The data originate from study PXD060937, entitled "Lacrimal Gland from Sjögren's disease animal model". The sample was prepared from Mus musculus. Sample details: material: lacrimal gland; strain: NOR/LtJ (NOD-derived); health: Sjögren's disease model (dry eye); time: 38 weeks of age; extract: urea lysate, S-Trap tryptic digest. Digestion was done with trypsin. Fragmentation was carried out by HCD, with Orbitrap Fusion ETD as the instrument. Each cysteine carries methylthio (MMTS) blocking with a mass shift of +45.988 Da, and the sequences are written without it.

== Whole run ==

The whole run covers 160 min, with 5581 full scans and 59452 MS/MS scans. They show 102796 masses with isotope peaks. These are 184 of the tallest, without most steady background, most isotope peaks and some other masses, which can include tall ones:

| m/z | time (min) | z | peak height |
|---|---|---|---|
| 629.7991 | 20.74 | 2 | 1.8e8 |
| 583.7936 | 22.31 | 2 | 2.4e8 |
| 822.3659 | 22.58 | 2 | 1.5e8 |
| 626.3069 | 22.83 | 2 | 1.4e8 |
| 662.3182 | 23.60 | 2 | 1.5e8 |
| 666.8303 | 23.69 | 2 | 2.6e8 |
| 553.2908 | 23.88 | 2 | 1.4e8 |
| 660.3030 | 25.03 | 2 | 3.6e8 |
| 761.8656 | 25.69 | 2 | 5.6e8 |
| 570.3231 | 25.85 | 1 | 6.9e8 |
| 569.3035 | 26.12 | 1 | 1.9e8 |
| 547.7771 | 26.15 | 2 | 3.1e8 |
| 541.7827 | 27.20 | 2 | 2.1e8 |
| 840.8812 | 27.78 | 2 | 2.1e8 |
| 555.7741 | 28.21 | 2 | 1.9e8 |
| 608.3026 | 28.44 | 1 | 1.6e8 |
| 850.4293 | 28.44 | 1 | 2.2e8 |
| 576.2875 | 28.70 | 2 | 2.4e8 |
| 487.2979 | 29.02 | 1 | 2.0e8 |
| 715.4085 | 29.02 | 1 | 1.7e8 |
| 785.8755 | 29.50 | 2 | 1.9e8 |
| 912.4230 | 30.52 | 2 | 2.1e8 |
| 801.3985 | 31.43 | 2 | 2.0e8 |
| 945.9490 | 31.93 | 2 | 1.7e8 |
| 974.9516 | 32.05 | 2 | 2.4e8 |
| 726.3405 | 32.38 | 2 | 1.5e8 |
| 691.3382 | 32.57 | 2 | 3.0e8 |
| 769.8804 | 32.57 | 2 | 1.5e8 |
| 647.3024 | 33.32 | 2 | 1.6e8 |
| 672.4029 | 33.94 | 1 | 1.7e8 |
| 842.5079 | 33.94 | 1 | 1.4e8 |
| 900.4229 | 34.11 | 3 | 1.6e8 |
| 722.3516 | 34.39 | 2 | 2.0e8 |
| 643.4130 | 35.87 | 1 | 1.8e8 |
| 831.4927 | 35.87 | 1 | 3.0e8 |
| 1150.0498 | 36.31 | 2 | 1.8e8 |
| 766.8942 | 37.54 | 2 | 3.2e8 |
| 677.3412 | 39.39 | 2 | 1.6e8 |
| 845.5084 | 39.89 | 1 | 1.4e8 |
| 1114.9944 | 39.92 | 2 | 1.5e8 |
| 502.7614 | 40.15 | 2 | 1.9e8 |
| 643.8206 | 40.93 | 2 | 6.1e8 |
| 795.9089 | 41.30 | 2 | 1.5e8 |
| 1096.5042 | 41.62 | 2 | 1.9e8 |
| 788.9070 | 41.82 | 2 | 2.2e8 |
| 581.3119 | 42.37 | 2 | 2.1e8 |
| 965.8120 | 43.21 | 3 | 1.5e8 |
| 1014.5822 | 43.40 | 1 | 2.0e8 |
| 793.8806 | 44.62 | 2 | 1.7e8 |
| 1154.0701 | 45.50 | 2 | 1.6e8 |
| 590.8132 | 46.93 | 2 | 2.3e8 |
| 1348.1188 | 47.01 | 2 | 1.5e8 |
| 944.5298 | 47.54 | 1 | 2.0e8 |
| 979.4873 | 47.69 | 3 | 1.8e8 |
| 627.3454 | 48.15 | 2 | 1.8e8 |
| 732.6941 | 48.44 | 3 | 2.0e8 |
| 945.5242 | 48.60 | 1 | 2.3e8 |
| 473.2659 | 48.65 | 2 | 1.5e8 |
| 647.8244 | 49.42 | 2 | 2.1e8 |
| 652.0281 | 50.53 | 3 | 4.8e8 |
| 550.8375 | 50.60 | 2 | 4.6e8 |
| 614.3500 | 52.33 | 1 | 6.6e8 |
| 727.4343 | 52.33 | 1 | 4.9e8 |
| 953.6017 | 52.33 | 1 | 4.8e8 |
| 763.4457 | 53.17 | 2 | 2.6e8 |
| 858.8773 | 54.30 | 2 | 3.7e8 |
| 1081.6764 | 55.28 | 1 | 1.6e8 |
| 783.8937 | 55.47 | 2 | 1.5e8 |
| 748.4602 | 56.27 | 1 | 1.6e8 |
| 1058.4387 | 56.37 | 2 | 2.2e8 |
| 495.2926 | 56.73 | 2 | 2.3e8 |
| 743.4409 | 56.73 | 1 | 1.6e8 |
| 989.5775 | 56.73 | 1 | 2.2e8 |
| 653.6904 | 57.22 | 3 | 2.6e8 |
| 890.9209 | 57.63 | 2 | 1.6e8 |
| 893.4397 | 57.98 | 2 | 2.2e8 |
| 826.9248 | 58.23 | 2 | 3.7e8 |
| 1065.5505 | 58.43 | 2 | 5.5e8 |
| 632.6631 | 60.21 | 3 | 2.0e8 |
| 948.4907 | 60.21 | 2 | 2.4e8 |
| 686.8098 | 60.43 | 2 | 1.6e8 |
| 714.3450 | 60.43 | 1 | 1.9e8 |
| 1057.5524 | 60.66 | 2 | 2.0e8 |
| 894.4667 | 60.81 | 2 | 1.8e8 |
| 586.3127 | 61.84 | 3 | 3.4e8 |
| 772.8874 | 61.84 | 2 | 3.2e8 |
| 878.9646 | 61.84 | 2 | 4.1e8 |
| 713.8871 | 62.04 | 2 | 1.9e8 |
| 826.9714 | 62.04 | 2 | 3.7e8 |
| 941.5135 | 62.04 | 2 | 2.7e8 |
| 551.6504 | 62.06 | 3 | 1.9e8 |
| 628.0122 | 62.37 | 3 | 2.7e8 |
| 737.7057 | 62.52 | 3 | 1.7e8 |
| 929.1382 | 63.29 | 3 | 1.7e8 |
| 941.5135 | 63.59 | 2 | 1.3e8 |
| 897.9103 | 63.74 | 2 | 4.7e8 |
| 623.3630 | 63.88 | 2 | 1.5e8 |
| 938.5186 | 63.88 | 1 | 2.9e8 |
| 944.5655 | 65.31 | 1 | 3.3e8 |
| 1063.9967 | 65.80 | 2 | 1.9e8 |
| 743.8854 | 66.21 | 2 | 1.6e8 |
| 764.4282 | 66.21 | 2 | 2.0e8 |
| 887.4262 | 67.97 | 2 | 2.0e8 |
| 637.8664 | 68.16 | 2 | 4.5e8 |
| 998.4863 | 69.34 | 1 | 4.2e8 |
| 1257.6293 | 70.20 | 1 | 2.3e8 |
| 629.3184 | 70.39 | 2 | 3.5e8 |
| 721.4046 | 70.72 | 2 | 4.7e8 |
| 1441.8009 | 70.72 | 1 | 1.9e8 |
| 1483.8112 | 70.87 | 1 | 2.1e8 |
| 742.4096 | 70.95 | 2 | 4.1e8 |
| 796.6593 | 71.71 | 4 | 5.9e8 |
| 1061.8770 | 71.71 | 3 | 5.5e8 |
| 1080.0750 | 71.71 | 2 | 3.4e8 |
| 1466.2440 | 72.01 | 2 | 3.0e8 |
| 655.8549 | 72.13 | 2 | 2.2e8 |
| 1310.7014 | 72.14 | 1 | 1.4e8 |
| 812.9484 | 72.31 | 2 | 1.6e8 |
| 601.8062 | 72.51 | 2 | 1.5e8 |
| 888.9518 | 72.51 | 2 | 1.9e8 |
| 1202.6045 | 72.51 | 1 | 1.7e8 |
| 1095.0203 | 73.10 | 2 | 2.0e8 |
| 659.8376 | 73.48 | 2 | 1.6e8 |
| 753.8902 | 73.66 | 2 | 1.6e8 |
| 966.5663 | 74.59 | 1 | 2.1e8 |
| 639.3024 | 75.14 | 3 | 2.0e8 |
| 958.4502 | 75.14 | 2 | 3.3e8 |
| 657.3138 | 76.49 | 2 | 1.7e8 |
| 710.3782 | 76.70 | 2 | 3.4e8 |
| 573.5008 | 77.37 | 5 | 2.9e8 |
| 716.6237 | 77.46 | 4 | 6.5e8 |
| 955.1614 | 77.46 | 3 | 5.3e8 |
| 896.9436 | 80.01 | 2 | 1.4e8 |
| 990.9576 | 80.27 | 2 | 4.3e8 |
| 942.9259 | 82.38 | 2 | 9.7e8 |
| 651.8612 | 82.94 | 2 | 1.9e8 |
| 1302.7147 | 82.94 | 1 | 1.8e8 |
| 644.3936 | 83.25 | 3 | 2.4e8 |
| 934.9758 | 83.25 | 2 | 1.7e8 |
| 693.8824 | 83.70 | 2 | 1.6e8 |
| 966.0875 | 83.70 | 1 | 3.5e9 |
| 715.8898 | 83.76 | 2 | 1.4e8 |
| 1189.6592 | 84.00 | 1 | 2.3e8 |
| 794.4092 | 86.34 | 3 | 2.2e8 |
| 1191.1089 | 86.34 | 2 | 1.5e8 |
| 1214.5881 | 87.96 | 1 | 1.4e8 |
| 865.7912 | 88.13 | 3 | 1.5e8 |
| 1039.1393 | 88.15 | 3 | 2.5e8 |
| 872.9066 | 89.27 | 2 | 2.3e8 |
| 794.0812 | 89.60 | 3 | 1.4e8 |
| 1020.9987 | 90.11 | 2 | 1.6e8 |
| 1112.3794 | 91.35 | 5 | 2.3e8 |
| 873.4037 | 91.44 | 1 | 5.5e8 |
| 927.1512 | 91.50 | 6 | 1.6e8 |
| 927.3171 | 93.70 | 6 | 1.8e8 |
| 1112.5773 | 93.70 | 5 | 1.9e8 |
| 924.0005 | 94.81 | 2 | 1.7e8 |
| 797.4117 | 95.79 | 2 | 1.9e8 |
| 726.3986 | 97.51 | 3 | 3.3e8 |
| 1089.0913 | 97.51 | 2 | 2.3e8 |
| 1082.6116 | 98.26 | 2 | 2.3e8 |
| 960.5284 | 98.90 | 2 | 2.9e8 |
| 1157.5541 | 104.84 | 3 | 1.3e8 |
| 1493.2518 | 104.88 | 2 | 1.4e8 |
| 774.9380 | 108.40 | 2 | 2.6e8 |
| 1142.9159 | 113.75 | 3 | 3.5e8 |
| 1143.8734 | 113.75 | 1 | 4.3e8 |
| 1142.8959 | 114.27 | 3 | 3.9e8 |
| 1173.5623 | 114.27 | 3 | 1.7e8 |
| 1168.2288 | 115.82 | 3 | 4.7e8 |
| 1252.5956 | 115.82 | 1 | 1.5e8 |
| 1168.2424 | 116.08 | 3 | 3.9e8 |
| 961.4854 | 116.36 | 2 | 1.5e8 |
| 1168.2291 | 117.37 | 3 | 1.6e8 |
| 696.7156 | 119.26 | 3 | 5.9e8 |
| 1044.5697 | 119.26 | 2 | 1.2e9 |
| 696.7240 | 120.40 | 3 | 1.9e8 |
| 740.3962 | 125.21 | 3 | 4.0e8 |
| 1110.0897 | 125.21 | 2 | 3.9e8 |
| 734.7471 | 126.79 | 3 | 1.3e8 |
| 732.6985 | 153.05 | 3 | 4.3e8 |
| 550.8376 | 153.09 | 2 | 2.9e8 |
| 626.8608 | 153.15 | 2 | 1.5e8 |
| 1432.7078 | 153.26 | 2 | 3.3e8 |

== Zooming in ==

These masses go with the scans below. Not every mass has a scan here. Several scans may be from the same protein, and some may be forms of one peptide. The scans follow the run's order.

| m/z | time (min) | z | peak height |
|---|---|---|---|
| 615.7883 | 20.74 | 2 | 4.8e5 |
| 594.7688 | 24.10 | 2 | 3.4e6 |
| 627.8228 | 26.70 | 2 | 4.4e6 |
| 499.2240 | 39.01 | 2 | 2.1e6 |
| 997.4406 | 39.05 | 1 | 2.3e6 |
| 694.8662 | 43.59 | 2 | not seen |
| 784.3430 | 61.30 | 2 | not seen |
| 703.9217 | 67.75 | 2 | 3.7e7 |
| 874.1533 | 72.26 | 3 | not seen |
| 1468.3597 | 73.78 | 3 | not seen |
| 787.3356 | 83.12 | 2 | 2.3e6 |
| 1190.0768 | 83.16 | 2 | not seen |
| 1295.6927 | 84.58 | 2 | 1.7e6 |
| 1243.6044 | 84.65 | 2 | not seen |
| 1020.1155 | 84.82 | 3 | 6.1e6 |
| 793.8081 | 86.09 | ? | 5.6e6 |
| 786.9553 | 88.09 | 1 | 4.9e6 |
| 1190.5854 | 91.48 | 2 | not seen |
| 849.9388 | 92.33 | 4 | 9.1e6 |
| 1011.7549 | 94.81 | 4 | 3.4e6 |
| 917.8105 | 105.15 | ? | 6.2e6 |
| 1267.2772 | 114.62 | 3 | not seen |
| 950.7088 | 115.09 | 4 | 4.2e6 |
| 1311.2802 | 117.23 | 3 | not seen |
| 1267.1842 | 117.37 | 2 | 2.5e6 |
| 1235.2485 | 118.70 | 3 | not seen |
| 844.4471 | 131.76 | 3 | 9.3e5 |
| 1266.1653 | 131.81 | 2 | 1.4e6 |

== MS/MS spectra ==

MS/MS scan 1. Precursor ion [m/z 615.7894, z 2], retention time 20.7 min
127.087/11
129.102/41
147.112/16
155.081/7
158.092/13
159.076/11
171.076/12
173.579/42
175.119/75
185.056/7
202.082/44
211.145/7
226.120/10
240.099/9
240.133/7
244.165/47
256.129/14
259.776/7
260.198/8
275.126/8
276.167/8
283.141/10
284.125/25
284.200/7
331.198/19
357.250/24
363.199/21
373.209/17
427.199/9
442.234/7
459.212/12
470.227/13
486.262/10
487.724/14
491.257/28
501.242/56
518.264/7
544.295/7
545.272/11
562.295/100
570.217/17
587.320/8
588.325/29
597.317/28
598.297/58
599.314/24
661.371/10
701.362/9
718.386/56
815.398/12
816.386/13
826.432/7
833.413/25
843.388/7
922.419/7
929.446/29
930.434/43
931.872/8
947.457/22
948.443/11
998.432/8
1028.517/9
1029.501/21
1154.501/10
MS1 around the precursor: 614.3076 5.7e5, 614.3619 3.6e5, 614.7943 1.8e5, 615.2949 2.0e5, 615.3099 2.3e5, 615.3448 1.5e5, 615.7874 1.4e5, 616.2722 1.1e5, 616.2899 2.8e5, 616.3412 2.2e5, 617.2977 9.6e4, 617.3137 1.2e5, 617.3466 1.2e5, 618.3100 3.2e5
Fragment annotation:
- y(1), 175.119
- y(2), 276.167
- y(3), 363.199
- y(4), 491.257
- y(5), 562.295
- y(6), 661.371
- y(7), 718.386
- y(8), 833.413
- y(9), 930.434
- y(10), 1029.501
- b(2), 202.082
- b(6), 570.217
- y(1)-NH3, 158.092
- y(5)-NH3, 545.272
- y(7)-NH3, 701.362
- y(8)-H2O, 815.398
- y(8)-NH3, 816.386
- b(2)-NH3, 185.056
- b(3)-H2O, 283.141
- b(3)-NH3, 284.125
Best match: SNVN[-17.0265]DGVAQSTR
Confidence in the match: medium, 65%

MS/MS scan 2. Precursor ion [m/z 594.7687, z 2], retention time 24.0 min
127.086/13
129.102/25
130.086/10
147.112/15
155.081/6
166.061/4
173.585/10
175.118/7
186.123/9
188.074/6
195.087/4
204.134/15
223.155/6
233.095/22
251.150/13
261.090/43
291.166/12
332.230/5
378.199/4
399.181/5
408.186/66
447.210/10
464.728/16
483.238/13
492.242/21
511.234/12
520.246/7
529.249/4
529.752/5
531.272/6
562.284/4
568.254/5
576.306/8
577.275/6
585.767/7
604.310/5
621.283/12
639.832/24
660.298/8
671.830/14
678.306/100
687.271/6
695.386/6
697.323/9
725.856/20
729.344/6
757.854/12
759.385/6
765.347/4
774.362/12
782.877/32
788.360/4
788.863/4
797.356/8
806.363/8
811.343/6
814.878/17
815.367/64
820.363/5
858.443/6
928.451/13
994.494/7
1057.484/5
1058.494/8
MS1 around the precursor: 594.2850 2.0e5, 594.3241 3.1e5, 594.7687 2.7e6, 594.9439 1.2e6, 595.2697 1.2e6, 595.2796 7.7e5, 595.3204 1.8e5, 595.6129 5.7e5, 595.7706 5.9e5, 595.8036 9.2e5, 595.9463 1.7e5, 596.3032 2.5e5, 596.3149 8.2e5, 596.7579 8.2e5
Fragment annotation:
- y(1), 147.112
- y(2), 204.134
- y(3), 291.166
- y(4), 378.199
- y(6), 492.242
- y(7), 621.283
- y(8), 678.306
- y(9), 815.367
- y(9) 2+, 408.186
- y(10), 928.451
- y(10) 2+, 464.728
- y(11), 1057.484
- y(11) 2+, 529.249
- b(2), 261.090
- b(4), 511.234
- b(5), 568.254
- b(8), 811.343
- y(1)-H2O, 129.102
- y(1)-NH3, 130.086
- y(2)-H2O, 186.123
- y(8)-H2O, 660.298
- y(9)-H2O, 797.356
- y(9)-H2O 2+, 399.181
- y(11)-H2O 2+, 520.246
- a(2), 233.095
- a(4), 483.238
- parent-H2O 2+, 585.767
- HG internal, 195.087
- LH-CO internal, 223.155
- LH internal, 251.150
- y(11) 2+ 13C, 529.752
Best match: MELHGEGGSSGK
Confidence in the match: high, 99%

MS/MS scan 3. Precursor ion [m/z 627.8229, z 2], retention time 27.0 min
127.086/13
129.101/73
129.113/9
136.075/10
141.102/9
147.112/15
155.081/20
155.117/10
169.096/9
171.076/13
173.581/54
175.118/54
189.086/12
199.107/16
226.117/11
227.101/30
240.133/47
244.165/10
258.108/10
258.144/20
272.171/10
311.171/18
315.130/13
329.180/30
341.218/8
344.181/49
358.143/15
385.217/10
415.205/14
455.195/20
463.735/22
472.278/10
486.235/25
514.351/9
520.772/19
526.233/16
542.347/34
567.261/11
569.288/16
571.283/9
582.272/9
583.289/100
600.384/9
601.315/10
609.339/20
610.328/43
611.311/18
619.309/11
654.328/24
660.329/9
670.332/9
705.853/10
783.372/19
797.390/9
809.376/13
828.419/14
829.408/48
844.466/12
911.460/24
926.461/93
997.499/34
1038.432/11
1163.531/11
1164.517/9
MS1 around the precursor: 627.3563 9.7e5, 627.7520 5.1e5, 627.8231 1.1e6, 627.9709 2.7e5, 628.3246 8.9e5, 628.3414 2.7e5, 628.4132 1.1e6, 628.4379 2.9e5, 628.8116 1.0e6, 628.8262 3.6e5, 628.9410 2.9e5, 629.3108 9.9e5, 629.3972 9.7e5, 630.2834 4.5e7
Fragment annotation:
- y(3), 344.181
- y(4), 472.278
- y(5), 601.315
- y(7), 829.408
- y(7) 2+, 415.205
- y(8), 926.461
- y(8) 2+, 463.735
- y(9), 997.499
- b(2), 258.144
- b(3), 329.180
- b(6), 654.328
- b(7), 783.372
- b(8), 911.460
- b(10) 2+, 569.288
- b(2)-H2O, 240.133
- b(3)-H2O, 311.171
- parent-NH3 2+, 619.309
- PME internal, 358.143
- PPME internal, 455.195
- PMEK internal, 486.235
- PPMEK internal, 583.289
Best match: KEAPPMEKPEV
Confidence in the match: high, 99%

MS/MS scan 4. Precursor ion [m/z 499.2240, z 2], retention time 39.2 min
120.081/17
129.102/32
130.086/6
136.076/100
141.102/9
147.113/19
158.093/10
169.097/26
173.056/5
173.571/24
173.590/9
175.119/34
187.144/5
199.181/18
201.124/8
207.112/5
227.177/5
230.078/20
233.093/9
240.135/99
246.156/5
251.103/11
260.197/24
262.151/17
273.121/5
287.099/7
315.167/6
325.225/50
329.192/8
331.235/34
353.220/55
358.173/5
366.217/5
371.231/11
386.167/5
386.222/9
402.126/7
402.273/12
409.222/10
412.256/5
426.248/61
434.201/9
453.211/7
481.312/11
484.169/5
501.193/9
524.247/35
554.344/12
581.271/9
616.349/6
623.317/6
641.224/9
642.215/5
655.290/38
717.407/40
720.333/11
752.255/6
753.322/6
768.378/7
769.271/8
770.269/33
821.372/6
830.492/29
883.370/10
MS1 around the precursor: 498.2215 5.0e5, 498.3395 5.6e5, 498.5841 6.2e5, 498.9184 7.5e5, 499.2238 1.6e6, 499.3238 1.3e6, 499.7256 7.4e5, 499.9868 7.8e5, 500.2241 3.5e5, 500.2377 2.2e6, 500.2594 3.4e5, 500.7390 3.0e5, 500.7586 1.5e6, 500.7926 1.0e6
Fragment annotation:
- y(1), 175.119
- y(3), 453.211
- y(4), 524.247
- y(5), 655.290
- y(6), 768.378
- b(3), 230.078
- y(1)-NH3, 158.093
- y(2)-NH3, 273.121
- imm Y, 136.076
Best match: GGDLMAYDR
Confidence in the match: high, 99%

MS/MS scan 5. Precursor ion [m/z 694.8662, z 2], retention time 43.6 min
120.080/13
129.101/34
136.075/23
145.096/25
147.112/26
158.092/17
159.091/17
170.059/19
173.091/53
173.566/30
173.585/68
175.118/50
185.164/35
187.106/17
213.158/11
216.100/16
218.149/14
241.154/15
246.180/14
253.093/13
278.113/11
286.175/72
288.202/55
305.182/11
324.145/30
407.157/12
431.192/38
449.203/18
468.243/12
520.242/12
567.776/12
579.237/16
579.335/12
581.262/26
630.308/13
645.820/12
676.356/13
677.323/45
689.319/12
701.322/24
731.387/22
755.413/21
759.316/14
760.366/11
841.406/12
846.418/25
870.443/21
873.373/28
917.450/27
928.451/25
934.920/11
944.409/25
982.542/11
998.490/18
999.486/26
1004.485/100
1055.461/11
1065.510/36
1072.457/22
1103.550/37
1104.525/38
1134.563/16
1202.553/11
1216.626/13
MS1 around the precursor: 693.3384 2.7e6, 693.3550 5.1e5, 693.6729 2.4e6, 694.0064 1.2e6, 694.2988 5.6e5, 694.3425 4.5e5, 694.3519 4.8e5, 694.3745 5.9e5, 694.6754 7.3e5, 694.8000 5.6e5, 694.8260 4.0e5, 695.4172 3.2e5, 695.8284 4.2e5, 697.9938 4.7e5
Fragment annotation:
- y(1), 147.112
- y(2), 246.180
- y(7), 731.387
- y(8), 846.418
- y(9), 917.450
- y(10), 1004.485
- y(11), 1103.550
- y(12), 1216.626
- b(2), 173.091
- b(3), 286.175
- y(1)-H2O, 129.101
- a(2), 145.096
Best match: TALVSADGEEVAVK
Confidence in the match: high, 99%
Probably co-isolated: WEQAGDAEYYR (2+, m/z 694.30): y(1) 175.118, y(5) 701.322, y(7) 873.373, y(8) 944.409, y(9) 1072.457

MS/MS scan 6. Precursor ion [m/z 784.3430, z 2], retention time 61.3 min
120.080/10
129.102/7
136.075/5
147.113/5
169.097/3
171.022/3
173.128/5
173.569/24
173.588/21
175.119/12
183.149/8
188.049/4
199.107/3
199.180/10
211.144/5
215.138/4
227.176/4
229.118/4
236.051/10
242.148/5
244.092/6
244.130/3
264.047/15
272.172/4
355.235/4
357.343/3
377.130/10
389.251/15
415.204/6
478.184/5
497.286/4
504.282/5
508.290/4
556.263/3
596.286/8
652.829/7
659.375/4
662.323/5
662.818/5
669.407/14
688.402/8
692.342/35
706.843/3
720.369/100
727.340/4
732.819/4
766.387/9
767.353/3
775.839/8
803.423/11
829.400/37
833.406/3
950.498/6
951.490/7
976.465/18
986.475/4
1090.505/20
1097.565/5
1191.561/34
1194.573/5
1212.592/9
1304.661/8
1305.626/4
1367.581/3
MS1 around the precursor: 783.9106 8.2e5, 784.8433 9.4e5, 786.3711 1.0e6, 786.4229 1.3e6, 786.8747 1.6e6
Fragment annotation:
- y(1), 175.119
- y(3), 389.251
- y(4), 504.282
- y(6), 692.342
- y(7), 829.400
- y(7) 2+, 415.204
- y(8), 976.465
- y(9), 1090.505
- y(10), 1191.561
- y(10) 2+, 596.286
- y(11), 1304.661
- y(11) 2+, 652.829
- b(2), 264.047
- b(3), 377.130
- b(4), 478.184
- a(2), 236.051
- parent-NH3 2+, 775.839
- LT internal, 215.138
- DL internal, 229.118
- imm F, 120.080
Best match: NCLTNFHGMDLTR
Confidence in the match: high, 99%

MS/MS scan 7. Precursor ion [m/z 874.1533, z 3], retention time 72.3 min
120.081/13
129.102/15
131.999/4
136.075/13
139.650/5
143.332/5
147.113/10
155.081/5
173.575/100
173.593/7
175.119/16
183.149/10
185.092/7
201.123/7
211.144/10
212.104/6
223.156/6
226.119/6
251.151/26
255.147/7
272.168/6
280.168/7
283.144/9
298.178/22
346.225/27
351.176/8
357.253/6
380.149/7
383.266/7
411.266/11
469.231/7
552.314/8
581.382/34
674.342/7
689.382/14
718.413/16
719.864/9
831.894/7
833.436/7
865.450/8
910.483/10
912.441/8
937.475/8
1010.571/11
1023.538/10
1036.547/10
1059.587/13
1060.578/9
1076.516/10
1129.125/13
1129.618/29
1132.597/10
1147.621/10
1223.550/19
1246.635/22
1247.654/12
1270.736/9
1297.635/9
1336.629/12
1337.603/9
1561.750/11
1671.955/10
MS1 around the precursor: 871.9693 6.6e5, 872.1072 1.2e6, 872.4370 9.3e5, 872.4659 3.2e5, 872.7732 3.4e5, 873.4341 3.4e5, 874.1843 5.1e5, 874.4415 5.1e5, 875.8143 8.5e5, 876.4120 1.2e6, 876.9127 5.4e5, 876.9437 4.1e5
Fragment annotation:
- y(1), 175.119
- y(2), 272.168
- y(5), 581.382
- y(9), 1010.571
- y(10), 1147.621
- y(16) 2+, 910.483
- y(20) 2+, 1129.125
- b(2), 251.151
- y(2)-NH3, 255.147
- y(10)-H2O, 1129.618
- b(3)-H2O, 346.225
- a(2), 223.156
Best match: HLLPLVQCPTLIVHGEKDPLVPR
Confidence in the match: fairly high, 90%

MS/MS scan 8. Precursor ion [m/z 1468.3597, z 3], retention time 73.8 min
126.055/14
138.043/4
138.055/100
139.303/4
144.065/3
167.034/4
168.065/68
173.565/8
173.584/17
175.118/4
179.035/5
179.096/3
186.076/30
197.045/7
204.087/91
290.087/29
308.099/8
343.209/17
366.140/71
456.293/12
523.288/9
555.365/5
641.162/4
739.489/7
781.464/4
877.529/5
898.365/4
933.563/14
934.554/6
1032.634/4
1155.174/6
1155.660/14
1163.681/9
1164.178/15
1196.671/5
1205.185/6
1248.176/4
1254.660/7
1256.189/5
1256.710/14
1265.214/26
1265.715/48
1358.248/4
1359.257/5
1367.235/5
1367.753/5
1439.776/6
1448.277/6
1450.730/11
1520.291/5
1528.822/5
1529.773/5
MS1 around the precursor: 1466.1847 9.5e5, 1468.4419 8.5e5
Fragment annotation:
- y(1), 175.118
- y(3), 343.209
- y(4), 456.293
- y(5), 555.365
- y(7), 739.489
- y(9), 933.563
- y(10), 1032.634
- b(7), 781.464
- b(5)-NH3, 523.288
- b(8)-NH3, 877.529
- HexNAc fragment oxonium, 138.055
- HexNAc fragment oxonium, 144.065
- HexNAc-2H2O oxonium, 168.065
- HexNAc-H2O oxonium, 186.076
- HexNAc oxonium, 204.087
- NeuGc-H2O oxonium, 290.087
- NeuGc oxonium, 308.099
- HexHexNAc oxonium, 366.140
- Y0 2+, 1163.681
- Y1 2+, 1265.214
- Y4 2+, 1528.822
- Y0 2+ 13C, 1164.178
- Y1 2+ 13C, 1265.715
Best match: QLINALQIN[+2074.7094]NTAVGHALVLPAR with an M+2 precursor
Confidence in the match: fairly high, 90%

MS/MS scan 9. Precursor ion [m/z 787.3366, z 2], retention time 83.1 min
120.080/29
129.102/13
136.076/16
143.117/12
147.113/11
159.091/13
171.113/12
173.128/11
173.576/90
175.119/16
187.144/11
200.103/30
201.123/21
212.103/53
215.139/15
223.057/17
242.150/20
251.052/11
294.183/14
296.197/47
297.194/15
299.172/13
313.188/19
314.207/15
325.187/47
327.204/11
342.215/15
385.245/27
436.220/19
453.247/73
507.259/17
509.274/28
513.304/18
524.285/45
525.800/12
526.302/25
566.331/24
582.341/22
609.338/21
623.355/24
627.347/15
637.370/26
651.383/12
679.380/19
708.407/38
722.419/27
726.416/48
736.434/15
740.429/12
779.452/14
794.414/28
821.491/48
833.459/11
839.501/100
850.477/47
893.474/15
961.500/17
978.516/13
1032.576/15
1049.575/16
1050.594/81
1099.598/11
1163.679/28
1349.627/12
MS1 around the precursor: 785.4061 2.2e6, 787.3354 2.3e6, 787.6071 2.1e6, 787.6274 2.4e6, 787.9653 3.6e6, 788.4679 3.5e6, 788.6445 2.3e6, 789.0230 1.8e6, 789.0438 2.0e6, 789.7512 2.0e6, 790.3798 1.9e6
Fragment annotation:
- y(1), 147.113
- y(2), 294.183
- y(4), 509.274
- y(6), 679.380
- y(7), 794.414
- y(8), 893.474
- b(2), 251.052
- y(1)-H2O, 129.102
- a(2), 223.057
- imm F, 120.080
- imm W, 159.091
Best match: TCEDWVDGISQFK
Confidence in the match: fairly high, 90%

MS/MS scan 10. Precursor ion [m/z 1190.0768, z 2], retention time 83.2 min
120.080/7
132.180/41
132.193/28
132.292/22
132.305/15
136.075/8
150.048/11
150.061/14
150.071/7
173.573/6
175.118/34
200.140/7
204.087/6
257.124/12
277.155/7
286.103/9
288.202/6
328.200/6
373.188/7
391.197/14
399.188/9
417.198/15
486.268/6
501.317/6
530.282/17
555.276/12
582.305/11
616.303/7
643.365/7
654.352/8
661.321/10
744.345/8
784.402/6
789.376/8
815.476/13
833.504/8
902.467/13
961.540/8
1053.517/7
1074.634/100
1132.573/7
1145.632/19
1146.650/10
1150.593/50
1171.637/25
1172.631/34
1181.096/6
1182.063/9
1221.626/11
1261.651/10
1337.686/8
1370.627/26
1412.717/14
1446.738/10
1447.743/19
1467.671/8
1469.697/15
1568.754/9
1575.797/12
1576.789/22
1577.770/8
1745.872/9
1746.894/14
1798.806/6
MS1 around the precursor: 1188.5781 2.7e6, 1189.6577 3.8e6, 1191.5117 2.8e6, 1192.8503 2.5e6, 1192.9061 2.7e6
Fragment annotation:
- y(1), 175.118
- y(6), 784.402
- y(9), 1053.517
- y(10), 1150.593
- y(11), 1221.626
- y(12), 1370.627
- y(13), 1469.697
- y(14), 1568.754
- b(3), 257.124
- y(10)-H2O, 1132.573
- b(17)-H2O, 1577.770
- PAGTEV internal, 555.276
- PTAYID internal, 661.321
- imm F, 120.080
- imm Y, 136.075
Best match: AANVPAGTEVVCAPPTAYIDFAR
Confidence in the match: fairly high, 90%

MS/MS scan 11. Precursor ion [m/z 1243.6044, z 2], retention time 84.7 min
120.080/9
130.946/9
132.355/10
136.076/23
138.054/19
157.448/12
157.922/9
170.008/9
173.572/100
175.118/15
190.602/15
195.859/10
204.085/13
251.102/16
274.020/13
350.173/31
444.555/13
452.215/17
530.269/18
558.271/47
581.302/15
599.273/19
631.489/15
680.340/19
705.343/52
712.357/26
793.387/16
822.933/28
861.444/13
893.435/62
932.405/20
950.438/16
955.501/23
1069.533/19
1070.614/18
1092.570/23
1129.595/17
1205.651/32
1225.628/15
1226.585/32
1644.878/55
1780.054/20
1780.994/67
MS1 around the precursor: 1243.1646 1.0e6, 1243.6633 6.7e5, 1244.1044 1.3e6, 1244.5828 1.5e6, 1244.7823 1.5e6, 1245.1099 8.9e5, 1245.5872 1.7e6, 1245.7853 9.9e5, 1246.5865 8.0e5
Fragment annotation:
- y(1), 175.118
- y(5), 581.302
- y(8), 955.501
- y(9), 1092.570
- y(10), 1205.651
- y(14), 1644.878
- y(14) 2+, 822.933
- b(2), 251.102
- b(3), 350.173
- imm F, 120.080
- imm Y, 136.076
Best match: SYVYAEEPNIDIHNFLGTFTR
Confidence in the match: fairly high, 90%

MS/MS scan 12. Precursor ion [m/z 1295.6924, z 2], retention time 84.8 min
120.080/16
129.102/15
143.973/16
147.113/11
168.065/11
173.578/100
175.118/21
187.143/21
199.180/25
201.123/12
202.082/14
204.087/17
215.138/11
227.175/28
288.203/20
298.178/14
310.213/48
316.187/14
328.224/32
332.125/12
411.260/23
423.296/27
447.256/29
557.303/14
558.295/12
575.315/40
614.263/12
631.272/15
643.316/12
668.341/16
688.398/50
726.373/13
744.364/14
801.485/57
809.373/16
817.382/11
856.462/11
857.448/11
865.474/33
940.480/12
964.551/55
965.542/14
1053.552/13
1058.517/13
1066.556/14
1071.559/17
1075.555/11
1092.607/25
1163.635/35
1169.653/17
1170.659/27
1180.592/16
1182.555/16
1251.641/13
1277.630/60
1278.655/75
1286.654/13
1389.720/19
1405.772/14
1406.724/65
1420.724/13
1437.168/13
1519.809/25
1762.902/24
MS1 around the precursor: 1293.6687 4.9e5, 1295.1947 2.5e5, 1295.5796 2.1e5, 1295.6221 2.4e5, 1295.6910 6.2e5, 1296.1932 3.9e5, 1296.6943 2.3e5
Fragment annotation:
- y(1), 147.113
- y(4), 447.256
- y(5), 575.315
- y(6), 688.398
- y(7), 801.485
- y(8), 964.551
- y(9), 1092.607
- y(10), 1163.635
- y(11), 1278.655
- y(12), 1406.724
- y(13), 1519.809
- y(15), 1762.902
- y(19) 2+, 1075.555
- b(2), 227.175
- b(3), 328.224
- b(10), 1071.559
- y(1)-H2O, 129.102
- y(3)-NH3, 316.187
- y(5)-H2O, 557.303
- y(5)-NH3, 558.295
- y(12)-NH3, 1389.720
- b(3)-H2O, 310.213
- b(4)-H2O, 423.296
- b(10)-H2O, 1053.552
- a(2), 199.180
- IT-CO internal, 187.143
- NS internal, 202.082
- IT internal, 215.138
Best match: IITITGTQDQIQN[+0.9840]AQYLLQNSVK
Confidence in the match: high, 98%

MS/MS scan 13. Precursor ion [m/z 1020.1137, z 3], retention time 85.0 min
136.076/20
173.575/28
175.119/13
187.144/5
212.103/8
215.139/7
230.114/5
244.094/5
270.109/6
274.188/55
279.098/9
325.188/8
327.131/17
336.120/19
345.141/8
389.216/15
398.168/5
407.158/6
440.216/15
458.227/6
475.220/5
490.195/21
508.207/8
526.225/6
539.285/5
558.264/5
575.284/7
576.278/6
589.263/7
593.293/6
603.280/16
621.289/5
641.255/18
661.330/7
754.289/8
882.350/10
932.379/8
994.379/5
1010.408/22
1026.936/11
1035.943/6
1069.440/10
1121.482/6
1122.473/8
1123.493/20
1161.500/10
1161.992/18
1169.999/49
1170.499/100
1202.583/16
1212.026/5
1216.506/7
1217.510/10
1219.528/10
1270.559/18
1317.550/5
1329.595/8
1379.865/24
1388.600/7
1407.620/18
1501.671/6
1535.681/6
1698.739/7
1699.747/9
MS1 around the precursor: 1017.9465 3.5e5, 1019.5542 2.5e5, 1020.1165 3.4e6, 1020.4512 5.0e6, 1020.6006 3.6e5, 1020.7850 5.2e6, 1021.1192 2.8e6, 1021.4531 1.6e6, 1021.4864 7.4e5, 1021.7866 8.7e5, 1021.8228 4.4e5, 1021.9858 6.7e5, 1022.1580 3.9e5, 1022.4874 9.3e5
Fragment annotation:
- y(1), 175.119
- y(2), 274.188
- y(3), 389.216
- y(6), 754.289
- y(7), 882.350
- y(8), 1010.408
- y(9), 1123.493
- y(10), 1270.559
- y(11), 1407.620
- y(12), 1535.681
- y(13), 1698.739
- y(19) 2+, 1121.482
- y(20) 2+, 1169.999
- y(21) 2+, 1219.528
- b(2), 279.098
- b(3), 336.120
- b(4), 407.158
- b(5), 508.207
- b(6), 621.289
- y(17)-NH3 2+, 1026.936
- y(20)-NH3 2+, 1161.500
- b(5)-H2O, 490.195
- b(6)-H2O, 603.280
- a(6), 593.293
- TI-CO internal, 187.144
- GAT-H2O internal, 212.103
- TI internal, 215.139
- GAT internal, 230.114
- DQ internal, 244.094
- PGD internal, 270.109
- DGAT internal, 345.141
- PGDQ internal, 398.168
- PGDQGA internal, 526.225
- imm Y, 136.076
- y(20)-NH3 2+ 13C, 1161.992
- y(20) 2+ 13C, 1170.499
- y(13) 13C, 1699.747
Best match: YDGATIVPGDQGADYQHFIQQCTDDVR
Confidence in the match: high, 99%

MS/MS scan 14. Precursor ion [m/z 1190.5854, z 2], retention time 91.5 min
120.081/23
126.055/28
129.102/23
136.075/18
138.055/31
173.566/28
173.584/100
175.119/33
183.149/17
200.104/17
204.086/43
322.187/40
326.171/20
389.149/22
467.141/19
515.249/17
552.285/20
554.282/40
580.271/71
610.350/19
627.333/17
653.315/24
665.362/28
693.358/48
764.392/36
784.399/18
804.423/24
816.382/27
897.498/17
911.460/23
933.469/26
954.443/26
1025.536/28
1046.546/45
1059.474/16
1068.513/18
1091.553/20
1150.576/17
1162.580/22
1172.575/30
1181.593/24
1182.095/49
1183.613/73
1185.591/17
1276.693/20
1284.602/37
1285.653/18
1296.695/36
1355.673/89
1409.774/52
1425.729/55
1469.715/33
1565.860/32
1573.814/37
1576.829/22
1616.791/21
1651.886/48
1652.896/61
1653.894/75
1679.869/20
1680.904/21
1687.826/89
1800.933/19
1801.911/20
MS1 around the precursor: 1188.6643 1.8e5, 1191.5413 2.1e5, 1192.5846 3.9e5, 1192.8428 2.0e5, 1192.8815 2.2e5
Fragment annotation:
- y(1), 175.119
- y(2), 322.187
- y(11), 1355.673
- y(12), 1469.715
- y(13), 1616.791
- y(14), 1687.826
- y(15), 1800.933
- b(5), 580.271
- b(6), 693.358
- b(7), 764.392
- b(8), 911.460
- b(12)-NH3 2+, 653.315
- b(14)-NH3 2+, 784.399
- b(15)-H2O, 1679.869
- a(6), 665.362
- parent-H2O 2+, 1181.593
- parent-NH3 2+, 1182.095
- imm F, 120.081
- imm Y, 136.075
Best match: AELEHIAFNPSLVYLMDDFR
Confidence in the match: fairly high, 90%

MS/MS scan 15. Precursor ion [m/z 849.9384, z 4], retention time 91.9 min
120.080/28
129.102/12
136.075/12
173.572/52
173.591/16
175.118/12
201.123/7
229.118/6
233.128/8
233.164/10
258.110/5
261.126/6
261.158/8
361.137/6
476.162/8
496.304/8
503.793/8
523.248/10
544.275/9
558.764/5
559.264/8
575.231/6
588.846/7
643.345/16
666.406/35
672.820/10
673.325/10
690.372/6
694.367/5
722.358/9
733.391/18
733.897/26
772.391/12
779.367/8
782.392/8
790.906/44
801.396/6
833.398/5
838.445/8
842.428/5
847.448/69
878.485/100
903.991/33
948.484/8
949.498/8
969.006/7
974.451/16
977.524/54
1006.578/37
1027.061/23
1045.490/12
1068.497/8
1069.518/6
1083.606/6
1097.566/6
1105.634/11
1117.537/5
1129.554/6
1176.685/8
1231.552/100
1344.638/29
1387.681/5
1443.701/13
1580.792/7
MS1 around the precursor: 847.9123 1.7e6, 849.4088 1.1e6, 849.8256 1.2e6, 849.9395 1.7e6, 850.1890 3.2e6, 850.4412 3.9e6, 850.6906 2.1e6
Fragment annotation:
- y(1), 175.118
- y(4), 496.304
- y(6), 666.406
- y(8), 878.485
- y(9), 1006.578
- y(9) 2+, 503.793
- y(11), 1176.685
- y(11) 2+, 588.846
- y(14) 2+, 733.391
- y(15), 1580.792
- y(15) 2+, 790.906
- y(16) 2+, 847.448
- y(17) 2+, 903.991
- y(18) 2+, 977.524
- y(19) 2+, 1027.061
- y(20) 2+, 1083.606
- b(2), 261.126
- b(5), 544.275
- b(6), 643.345
- b(7), 772.391
- b(9), 974.451
- b(10), 1045.490
- b(12), 1231.552
- b(13), 1344.638
- b(14), 1443.701
- y(15)-NH3 2+, 782.392
- y(16)-H2O 2+, 838.445
- y(18)-NH3 2+, 969.006
- a(2), 233.128
- VE-CO internal, 201.123
- VE internal, 229.118
- FL-CO internal, 233.164
- DAA internal, 258.110
- FL internal, 261.158
- SSDA internal, 361.137
- imm F, 120.080
- imm Y, 136.075
- y(14) 2+ 13C, 733.897
Best match: YPPSVVESDAADIVFLIDSSDAVKPDGIAHIR
Confidence in the match: medium, 65%
Lower-ranked matches: PYPSVVESDAADIVFLIDSSDAVKPDGIAHIR (very low, 35%)
These differ by one swap of neighbours.

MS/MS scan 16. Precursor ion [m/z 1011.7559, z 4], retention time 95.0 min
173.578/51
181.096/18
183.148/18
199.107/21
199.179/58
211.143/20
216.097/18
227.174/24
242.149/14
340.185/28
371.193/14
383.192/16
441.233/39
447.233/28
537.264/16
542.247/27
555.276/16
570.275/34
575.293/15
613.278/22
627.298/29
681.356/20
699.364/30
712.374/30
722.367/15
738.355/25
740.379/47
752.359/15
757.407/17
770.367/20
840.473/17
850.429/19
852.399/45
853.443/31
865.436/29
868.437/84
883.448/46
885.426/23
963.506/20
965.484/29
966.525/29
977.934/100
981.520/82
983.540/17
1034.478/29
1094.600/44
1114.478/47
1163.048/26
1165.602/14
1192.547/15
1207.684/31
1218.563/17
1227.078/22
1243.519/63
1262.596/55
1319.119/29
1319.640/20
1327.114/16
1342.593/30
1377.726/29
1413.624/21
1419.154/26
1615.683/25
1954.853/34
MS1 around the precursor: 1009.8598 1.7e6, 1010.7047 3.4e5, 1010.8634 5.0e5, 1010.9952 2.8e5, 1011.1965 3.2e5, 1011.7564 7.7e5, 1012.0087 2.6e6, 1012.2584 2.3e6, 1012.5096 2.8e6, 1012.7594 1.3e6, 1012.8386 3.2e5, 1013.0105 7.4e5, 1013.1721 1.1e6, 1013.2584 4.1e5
Fragment annotation:
- y(3), 447.233
- y(4), 575.293
- y(5), 738.355
- y(6), 852.399
- y(7), 965.484
- y(8), 1114.478
- y(9), 1243.519
- y(10), 1342.593
- y(11), 1413.624
- y(13), 1615.683
- y(16), 1954.853
- y(16) 2+, 977.934
- y(17) 2+, 1034.478
- y(20) 2+, 1192.547
- y(23) 2+, 1327.114
- y(25) 2+, 1419.154
- b(2), 227.174
- b(10), 1094.600
- b(11), 1207.684
- a(2), 199.179
- PLE internal, 340.185
- PTAT internal, 371.193
- PSPT internal, 383.192
- PTLE internal, 441.233
- PLESD internal, 542.247
- PSPTAT internal, 555.276
- PTLEE internal, 570.275
- PLESDA internal, 613.278
- PTLEEG internal, 627.298
Best match: IIPTLEEGLQLPSPTATSQLPLESDAVECLNYQHYK
Confidence in the match: fairly high, 85%

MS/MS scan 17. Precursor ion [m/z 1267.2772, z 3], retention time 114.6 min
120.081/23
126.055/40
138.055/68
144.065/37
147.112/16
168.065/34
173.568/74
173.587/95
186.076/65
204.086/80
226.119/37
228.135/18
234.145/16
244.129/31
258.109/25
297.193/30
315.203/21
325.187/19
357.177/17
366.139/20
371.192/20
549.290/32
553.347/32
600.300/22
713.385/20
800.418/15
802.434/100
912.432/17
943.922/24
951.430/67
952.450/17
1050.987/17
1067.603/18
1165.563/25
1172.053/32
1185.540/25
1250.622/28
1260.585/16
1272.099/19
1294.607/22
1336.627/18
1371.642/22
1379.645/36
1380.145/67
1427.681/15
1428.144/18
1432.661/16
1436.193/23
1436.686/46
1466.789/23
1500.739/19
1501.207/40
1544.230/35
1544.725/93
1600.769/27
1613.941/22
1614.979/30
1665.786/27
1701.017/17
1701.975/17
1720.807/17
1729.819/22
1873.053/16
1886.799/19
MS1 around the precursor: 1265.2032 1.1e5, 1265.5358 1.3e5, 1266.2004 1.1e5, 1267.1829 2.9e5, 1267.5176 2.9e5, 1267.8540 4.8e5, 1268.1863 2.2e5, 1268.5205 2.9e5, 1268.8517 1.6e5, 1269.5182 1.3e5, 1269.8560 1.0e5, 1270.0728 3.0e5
Fragment annotation:
- y(1), 147.112
- y(2), 234.145
- y(5), 549.290
- y(8), 802.434
- y(9), 951.430
- y(11), 1165.563
- y(12), 1294.607
- y(25) 2+, 1379.645
- y(26) 2+, 1436.193
- y(28) 2+, 1544.230
- y(29) 2+, 1600.769
- b(3), 244.129
- b(6), 600.300
- b(7), 713.385
- b(8), 800.418
- y(3)-H2O, 315.203
- y(26)-NH3 2+, 1427.681
- y(31)-NH3 2+, 1720.807
- b(3)-H2O, 226.119
- b(4)-H2O, 325.187
- b(9)-NH3, 912.432
- VQE internal, 357.177
- QEL internal, 371.192
- y(25) 2+ 13C, 1380.145
- y(26) 2+ 13C, 1436.686
- y(28) 2+ 13C, 1544.725
Best match: VGSVQELSELSETVLETLHDAMHETLCPGVTDVSK
Confidence in the match: fairly high, 90%

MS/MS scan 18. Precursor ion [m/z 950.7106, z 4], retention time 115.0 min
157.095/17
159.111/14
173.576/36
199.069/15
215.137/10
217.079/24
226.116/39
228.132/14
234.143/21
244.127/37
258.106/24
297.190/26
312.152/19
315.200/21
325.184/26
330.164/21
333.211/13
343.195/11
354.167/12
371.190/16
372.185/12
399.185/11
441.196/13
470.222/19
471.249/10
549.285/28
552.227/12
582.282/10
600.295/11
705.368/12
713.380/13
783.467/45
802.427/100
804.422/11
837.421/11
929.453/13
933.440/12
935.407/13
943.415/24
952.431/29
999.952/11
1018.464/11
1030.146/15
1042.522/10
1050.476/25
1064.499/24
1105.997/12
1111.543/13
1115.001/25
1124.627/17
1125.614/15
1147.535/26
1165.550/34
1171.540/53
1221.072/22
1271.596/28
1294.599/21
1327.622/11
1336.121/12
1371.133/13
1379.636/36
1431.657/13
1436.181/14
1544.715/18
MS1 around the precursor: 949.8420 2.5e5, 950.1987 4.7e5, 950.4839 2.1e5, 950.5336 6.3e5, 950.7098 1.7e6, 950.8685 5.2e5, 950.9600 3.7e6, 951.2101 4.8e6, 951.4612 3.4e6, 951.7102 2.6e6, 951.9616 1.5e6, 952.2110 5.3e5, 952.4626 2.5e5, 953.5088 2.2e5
Same neutral mass as scan 17, at another charge and at about the same time. Shared peaks include that scan's b(7), y(2), y(5), y(8), y(11), y(12), y(25) 2+ and y(26) 2+.
Fragment annotation:
- y(2), 234.143
- y(3), 333.211
- y(5), 549.285
- y(7), 705.368
- y(8), 802.427
- y(10), 1064.499
- y(11), 1165.550
- y(12), 1294.599
- y(13), 1431.657
- y(17) 2+, 943.415
- y(18) 2+, 999.952
- y(19) 2+, 1050.476
- y(20) 2+, 1115.001
- y(21) 2+, 1171.540
- y(22) 2+, 1221.072
- y(23) 2+, 1271.596
- y(24) 2+, 1336.121
- y(25) 2+, 1379.636
- y(26) 2+, 1436.181
- b(2), 157.095
- b(3), 244.127
- b(4), 343.195
- b(5), 471.249
- b(6), 600.295
- b(7), 713.380
- b(9), 929.453
- b(10), 1042.522
- y(3)-H2O, 315.200
- y(11)-H2O, 1147.535
- y(20)-H2O 2+, 1105.997
- y(24)-NH3 2+, 1327.622
- y(25)-NH3 2+, 1371.133
- b(3)-H2O, 226.116
- b(4)-H2O, 325.184
- b(6)-H2O, 582.282
- b(11)-H2O, 1111.543
- SE-H2O internal, 199.069
- TL internal, 215.137
- SE internal, 217.079
- VQ internal, 228.132
- QE internal, 258.106
- ELS-H2O internal, 312.152
- ELS internal, 330.164
- QEL internal, 371.190
- GSVQ internal, 372.185
- PGVTD internal, 470.222
Best match: VGSVQELSELSETVLETLHDAMHETLCPGVTDVSK
Confidence in the match: high, 99%

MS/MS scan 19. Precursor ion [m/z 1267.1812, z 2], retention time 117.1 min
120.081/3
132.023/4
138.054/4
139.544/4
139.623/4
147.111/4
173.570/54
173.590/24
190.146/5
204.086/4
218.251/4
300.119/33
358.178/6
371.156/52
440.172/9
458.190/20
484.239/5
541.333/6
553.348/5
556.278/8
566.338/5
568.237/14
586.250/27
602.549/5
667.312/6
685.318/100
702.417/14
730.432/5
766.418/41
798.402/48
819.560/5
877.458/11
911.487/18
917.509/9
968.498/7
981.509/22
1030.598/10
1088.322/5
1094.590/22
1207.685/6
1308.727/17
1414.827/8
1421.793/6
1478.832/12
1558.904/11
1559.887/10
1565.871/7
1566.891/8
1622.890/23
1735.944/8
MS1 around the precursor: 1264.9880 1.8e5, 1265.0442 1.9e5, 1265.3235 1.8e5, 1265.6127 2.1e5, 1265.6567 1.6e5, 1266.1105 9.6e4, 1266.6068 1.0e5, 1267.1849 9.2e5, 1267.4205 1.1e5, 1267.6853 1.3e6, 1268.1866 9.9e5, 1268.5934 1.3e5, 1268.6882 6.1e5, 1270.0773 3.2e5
Fragment annotation:
- y(1), 147.111
- y(4), 556.278
- y(6), 766.418
- y(8), 981.509
- y(9), 1094.590
- y(10), 1207.685
- y(11), 1308.727
- y(12), 1421.793
- y(13), 1478.832
- y(14), 1565.871
- y(15), 1622.890
- y(16), 1735.944
- b(3), 300.119
- b(4), 371.156
- b(5), 458.190
- b(6), 586.250
- b(7), 685.318
- b(8), 798.402
- b(9), 911.487
- b(10), 968.498
- y(6)-CH4SO, 702.417
- y(7)-NH3, 877.458
- y(8)-CH4SO, 917.509
- y(9)-CH4SO, 1030.598
- y(13)-CH4SO, 1414.827
- b(5)-H2O, 440.172
- b(6)-H2O, 568.237
- b(7)-H2O, 667.312
- PLM[+15.9949] internal, 358.178
Best match: [+42.0106]-ADAASQVLLGSGLTILSQPLM[+15.9949]YVK
Confidence in the match: high, 99%

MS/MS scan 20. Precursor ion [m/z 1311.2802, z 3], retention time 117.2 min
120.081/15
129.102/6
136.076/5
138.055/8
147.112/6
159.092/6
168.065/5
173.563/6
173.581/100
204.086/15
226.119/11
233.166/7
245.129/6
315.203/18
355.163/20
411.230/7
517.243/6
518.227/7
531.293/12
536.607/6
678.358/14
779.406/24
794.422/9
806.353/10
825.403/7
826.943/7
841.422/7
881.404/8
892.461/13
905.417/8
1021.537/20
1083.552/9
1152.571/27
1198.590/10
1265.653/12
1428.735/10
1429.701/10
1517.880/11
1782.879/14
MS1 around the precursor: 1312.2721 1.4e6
Fragment annotation:
- y(1), 147.112
- y(5), 531.293
- y(6), 678.358
- y(7), 779.406
- y(9), 1021.537
- y(10), 1152.571
- y(11), 1265.653
- y(12), 1428.735
- y(15), 1782.879
- y(1)-H2O, 129.102
- a(2), 233.166
- PQE internal, 355.163
- PQEY internal, 518.227
- imm F, 120.081
- imm Y, 136.076
Best match: IFGEFSSSPFGDFQNVFDQPQEYIMELTFNQAAK
Confidence in the match: fairly high, 90%

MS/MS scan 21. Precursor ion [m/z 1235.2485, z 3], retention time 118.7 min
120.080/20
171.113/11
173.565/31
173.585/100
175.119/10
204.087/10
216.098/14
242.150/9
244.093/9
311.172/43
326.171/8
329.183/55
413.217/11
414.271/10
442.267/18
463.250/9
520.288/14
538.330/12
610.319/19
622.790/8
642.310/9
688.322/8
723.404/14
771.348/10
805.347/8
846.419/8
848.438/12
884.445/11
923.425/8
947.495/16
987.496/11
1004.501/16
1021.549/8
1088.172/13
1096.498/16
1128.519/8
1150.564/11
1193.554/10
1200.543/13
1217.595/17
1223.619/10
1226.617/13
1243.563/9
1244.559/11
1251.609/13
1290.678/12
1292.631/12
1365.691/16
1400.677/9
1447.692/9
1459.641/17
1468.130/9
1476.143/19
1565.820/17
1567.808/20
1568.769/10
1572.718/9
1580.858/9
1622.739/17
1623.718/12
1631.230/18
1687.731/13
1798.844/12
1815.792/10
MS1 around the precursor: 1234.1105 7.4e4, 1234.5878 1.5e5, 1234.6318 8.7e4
Fragment annotation:
- y(4), 463.250
- y(5), 610.319
- y(6), 723.404
- y(8), 947.495
- y(9), 1096.498
- y(10), 1243.563
- y(12), 1459.641
- y(13), 1572.718
- y(14), 1687.731
- y(15), 1815.792
- y(28) 2+, 1631.230
- b(3), 329.183
- b(4), 442.267
- y(28)-NH3 2+, 1622.739
- b(3)-H2O, 311.172
- a(4), 414.271
- PTLSNE internal, 642.310
- imm F, 120.080
- y(10) 13C, 1244.559
Best match: LSQLPTLSNEELNSDFVQDLSEFCSHIFTQSK with an M+1 precursor
Confidence in the match: fairly high, 85%

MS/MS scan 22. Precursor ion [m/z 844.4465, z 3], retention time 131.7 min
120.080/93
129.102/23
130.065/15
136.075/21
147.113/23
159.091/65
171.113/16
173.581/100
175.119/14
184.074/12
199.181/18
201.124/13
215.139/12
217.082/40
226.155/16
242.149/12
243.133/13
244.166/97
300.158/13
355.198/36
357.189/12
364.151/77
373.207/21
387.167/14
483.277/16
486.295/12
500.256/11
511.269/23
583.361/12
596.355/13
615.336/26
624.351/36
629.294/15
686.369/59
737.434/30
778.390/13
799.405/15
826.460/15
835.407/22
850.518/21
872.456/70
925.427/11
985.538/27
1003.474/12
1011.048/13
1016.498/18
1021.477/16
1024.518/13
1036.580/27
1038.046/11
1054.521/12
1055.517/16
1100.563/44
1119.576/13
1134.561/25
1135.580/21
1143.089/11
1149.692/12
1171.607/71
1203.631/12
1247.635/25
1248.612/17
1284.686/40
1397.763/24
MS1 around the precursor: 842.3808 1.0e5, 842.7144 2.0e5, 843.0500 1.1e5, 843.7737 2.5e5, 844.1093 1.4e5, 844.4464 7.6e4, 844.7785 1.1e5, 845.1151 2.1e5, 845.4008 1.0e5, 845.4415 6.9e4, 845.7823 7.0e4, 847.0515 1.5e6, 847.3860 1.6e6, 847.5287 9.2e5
Fragment annotation:
- y(1), 147.113
- y(2), 244.166
- y(3), 373.207
- y(4), 486.295
- y(5), 615.336
- y(6), 686.369
- y(7), 872.456
- y(8), 985.538
- y(9), 1100.563
- y(10), 1171.607
- y(11), 1284.686
- y(12), 1397.763
- y(18) 2+, 1011.048
- b(2), 217.082
- b(3), 364.151
- b(7), 778.390
- b(8), 835.407
- b(9), 1021.477
- b(10), 1134.561
- b(11), 1247.635
- y(1)-H2O, 129.102
- y(2)-H2O, 226.155
- y(3)-H2O, 355.198
- b(9)-H2O, 1003.474
- GL internal, 171.113
- EL-CO internal, 215.139
- EL internal, 243.133
- LAD internal, 300.158
- LGW internal, 357.189
- WAE internal, 387.167
- PGLGW internal, 511.269
- PGLGWL internal, 624.351
- imm F, 120.080
- imm W, 159.091
Best match: TDFFPGLGWLLLADLWAELEPK
Confidence in the match: high, 99%

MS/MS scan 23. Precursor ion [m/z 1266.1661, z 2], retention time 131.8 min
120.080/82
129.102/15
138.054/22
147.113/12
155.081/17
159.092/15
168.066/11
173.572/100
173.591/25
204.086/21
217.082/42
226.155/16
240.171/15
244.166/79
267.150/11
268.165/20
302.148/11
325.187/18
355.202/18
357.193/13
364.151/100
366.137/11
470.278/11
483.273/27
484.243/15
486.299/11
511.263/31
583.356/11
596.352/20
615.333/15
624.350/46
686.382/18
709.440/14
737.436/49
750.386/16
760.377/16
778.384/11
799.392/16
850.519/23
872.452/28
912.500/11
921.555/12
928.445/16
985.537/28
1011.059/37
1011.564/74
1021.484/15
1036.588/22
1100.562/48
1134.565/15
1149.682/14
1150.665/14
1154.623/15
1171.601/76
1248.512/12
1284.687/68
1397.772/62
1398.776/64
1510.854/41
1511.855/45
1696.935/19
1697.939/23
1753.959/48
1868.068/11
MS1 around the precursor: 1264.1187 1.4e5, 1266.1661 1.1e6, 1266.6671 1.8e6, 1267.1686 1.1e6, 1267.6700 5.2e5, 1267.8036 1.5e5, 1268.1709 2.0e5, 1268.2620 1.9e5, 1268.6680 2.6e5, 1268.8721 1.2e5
The same neutral mass as scan 22, in a different charge state and at about the same time. Shared peaks include scan 22's y(5), y(7), y(8), y(9), y(10), y(11), y(12) and y(18) 2+.
Fragment annotation:
- y(1), 147.113
- y(2), 244.166
- y(5), 615.333
- y(7), 872.452
- y(8), 985.537
- y(9), 1100.562
- y(10), 1171.601
- y(11), 1284.687
- y(12), 1397.772
- y(13), 1510.854
- y(14), 1696.935
- y(15), 1753.959
- y(18) 2+, 1011.059
- b(2), 217.082
- b(3), 364.151
- b(7), 778.384
- b(9), 1021.484
- b(10), 1134.565
- y(1)-H2O, 129.102
- y(2)-H2O, 226.155
- y(3)-H2O, 355.202
- a(7), 750.386
- PG internal, 155.081
- PGL internal, 268.165
- FPG internal, 302.148
- PGLG internal, 325.187
- LGW internal, 357.193
- LGWL internal, 470.278
- PGLGW internal, 511.263
- PGLGWL internal, 624.350
- imm F, 120.080
- imm W, 159.092
- y(18) 2+ 13C, 1011.564
- y(12) 13C, 1398.776
- y(13) 13C, 1511.855
- y(14) 13C, 1697.939
Best match: TDFFPGLGWLLLADLWAELEPK
Confidence in the match: high, 99%

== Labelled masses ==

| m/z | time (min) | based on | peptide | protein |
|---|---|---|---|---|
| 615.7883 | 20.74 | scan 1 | SNVN[-17.0265]DGVAQSTR (uncertain) | Tpi1, if the peptide is right |
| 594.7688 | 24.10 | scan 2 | MELHGEGGSSGK | Rps3a |
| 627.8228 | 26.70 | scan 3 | KEAPPMEKPEV | Rps15 |
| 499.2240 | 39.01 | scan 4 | GGDLMAYDR | Hnrnpk |
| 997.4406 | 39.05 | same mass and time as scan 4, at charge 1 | GGDLMAYDR | Hnrnpk |
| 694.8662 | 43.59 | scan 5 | TALVSADGEEVAVK | Lmnb2 |
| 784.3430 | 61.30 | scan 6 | NCLTNFHGMDLTR | Rps3a |
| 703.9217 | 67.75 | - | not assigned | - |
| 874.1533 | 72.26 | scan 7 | HLLPLVQCPTLIVHGEKDPLVPR | Bphl |
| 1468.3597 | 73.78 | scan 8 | QLINALQIN[+2074.7094]NTAVGHALVLPAR with an M+2 precursor | Col6a3 |
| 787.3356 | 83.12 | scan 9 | TCEDWVDGISQFK | Bphl |
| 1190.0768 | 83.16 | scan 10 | AANVPAGTEVVCAPPTAYIDFAR | Tpi1 |
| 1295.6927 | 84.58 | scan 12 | IITITGTQDQIQN[+0.9840]AQYLLQNSVK | Hnrnpk |
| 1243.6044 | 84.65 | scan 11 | SYVYAEEPNIDIHNFLGTFTR | Atp9a |
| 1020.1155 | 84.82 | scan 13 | YDGATIVPGDQGADYQHFIQQCTDDVR | Cotl1 |
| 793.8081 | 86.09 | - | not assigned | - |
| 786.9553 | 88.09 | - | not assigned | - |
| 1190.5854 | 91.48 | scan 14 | AELEHIAFNPSLVYLMDDFR | Col6a3 |
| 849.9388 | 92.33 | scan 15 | YPPSVVESDAADIVFLIDSSDAVKPDGIAHIR (uncertain) | Col6a3, if the peptide is right |
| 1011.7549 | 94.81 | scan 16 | IIPTLEEGLQLPSPTATSQLPLESDAVECLNYQHYK | Hnrnpk |
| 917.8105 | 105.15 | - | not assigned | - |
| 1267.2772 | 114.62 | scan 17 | VGSVQELSELSETVLETLHDAMHETLCPGVTDVSK | Col6a3 |
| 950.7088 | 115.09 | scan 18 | VGSVQELSELSETVLETLHDAMHETLCPGVTDVSK | Col6a3 |
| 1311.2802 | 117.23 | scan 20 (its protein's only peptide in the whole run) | IFGEFSSSPFGDFQNVFDQPQEYIMELTFNQAAK | Dnaja3 (rests on one peptide) |
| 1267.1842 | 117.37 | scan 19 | [+42.0106]-ADAASQVLLGSGLTILSQPLM[+15.9949]YVK | Mtch2 |
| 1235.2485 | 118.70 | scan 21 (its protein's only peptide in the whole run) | LSQLPTLSNEELNSDFVQDLSEFCSHIFTQSK with an M+1 precursor | Gbp5 (rests on one peptide) |
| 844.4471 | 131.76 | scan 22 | TDFFPGLGWLLLADLWAELEPK | Mgat1 |
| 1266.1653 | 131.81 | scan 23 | TDFFPGLGWLLLADLWAELEPK | Mgat1 |

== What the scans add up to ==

- Scans 2 and 6: 2 peptides of Small ribosomal subunit protein eS1 (Rps3a, P97351). These scans cover residues 95-107 and 229-240 of its 264 residues.
- Scans 4, 12 and 16: 3 peptides of Heterogeneous nuclear ribonucleoprotein K (Hnrnpk, P61979). These scans cover residues 104-139, 317-325 and 434-456 of its 463 residues.
- Scans 7 and 9: 2 peptides of Serine hydrolase BPHL (Bphl, Q8R164). These scans cover residues 205-217 and 227-249 of its 291 residues.
- Scans 8, 14, 17 and 18: 3 peptides of Collagen alpha-3(VI) chain (Col6a3, E9PWQ3). These scans cover residues 783-802, 1796-1830 and 2547-2568 of its 3284 residues. Scan 15 may belong here too.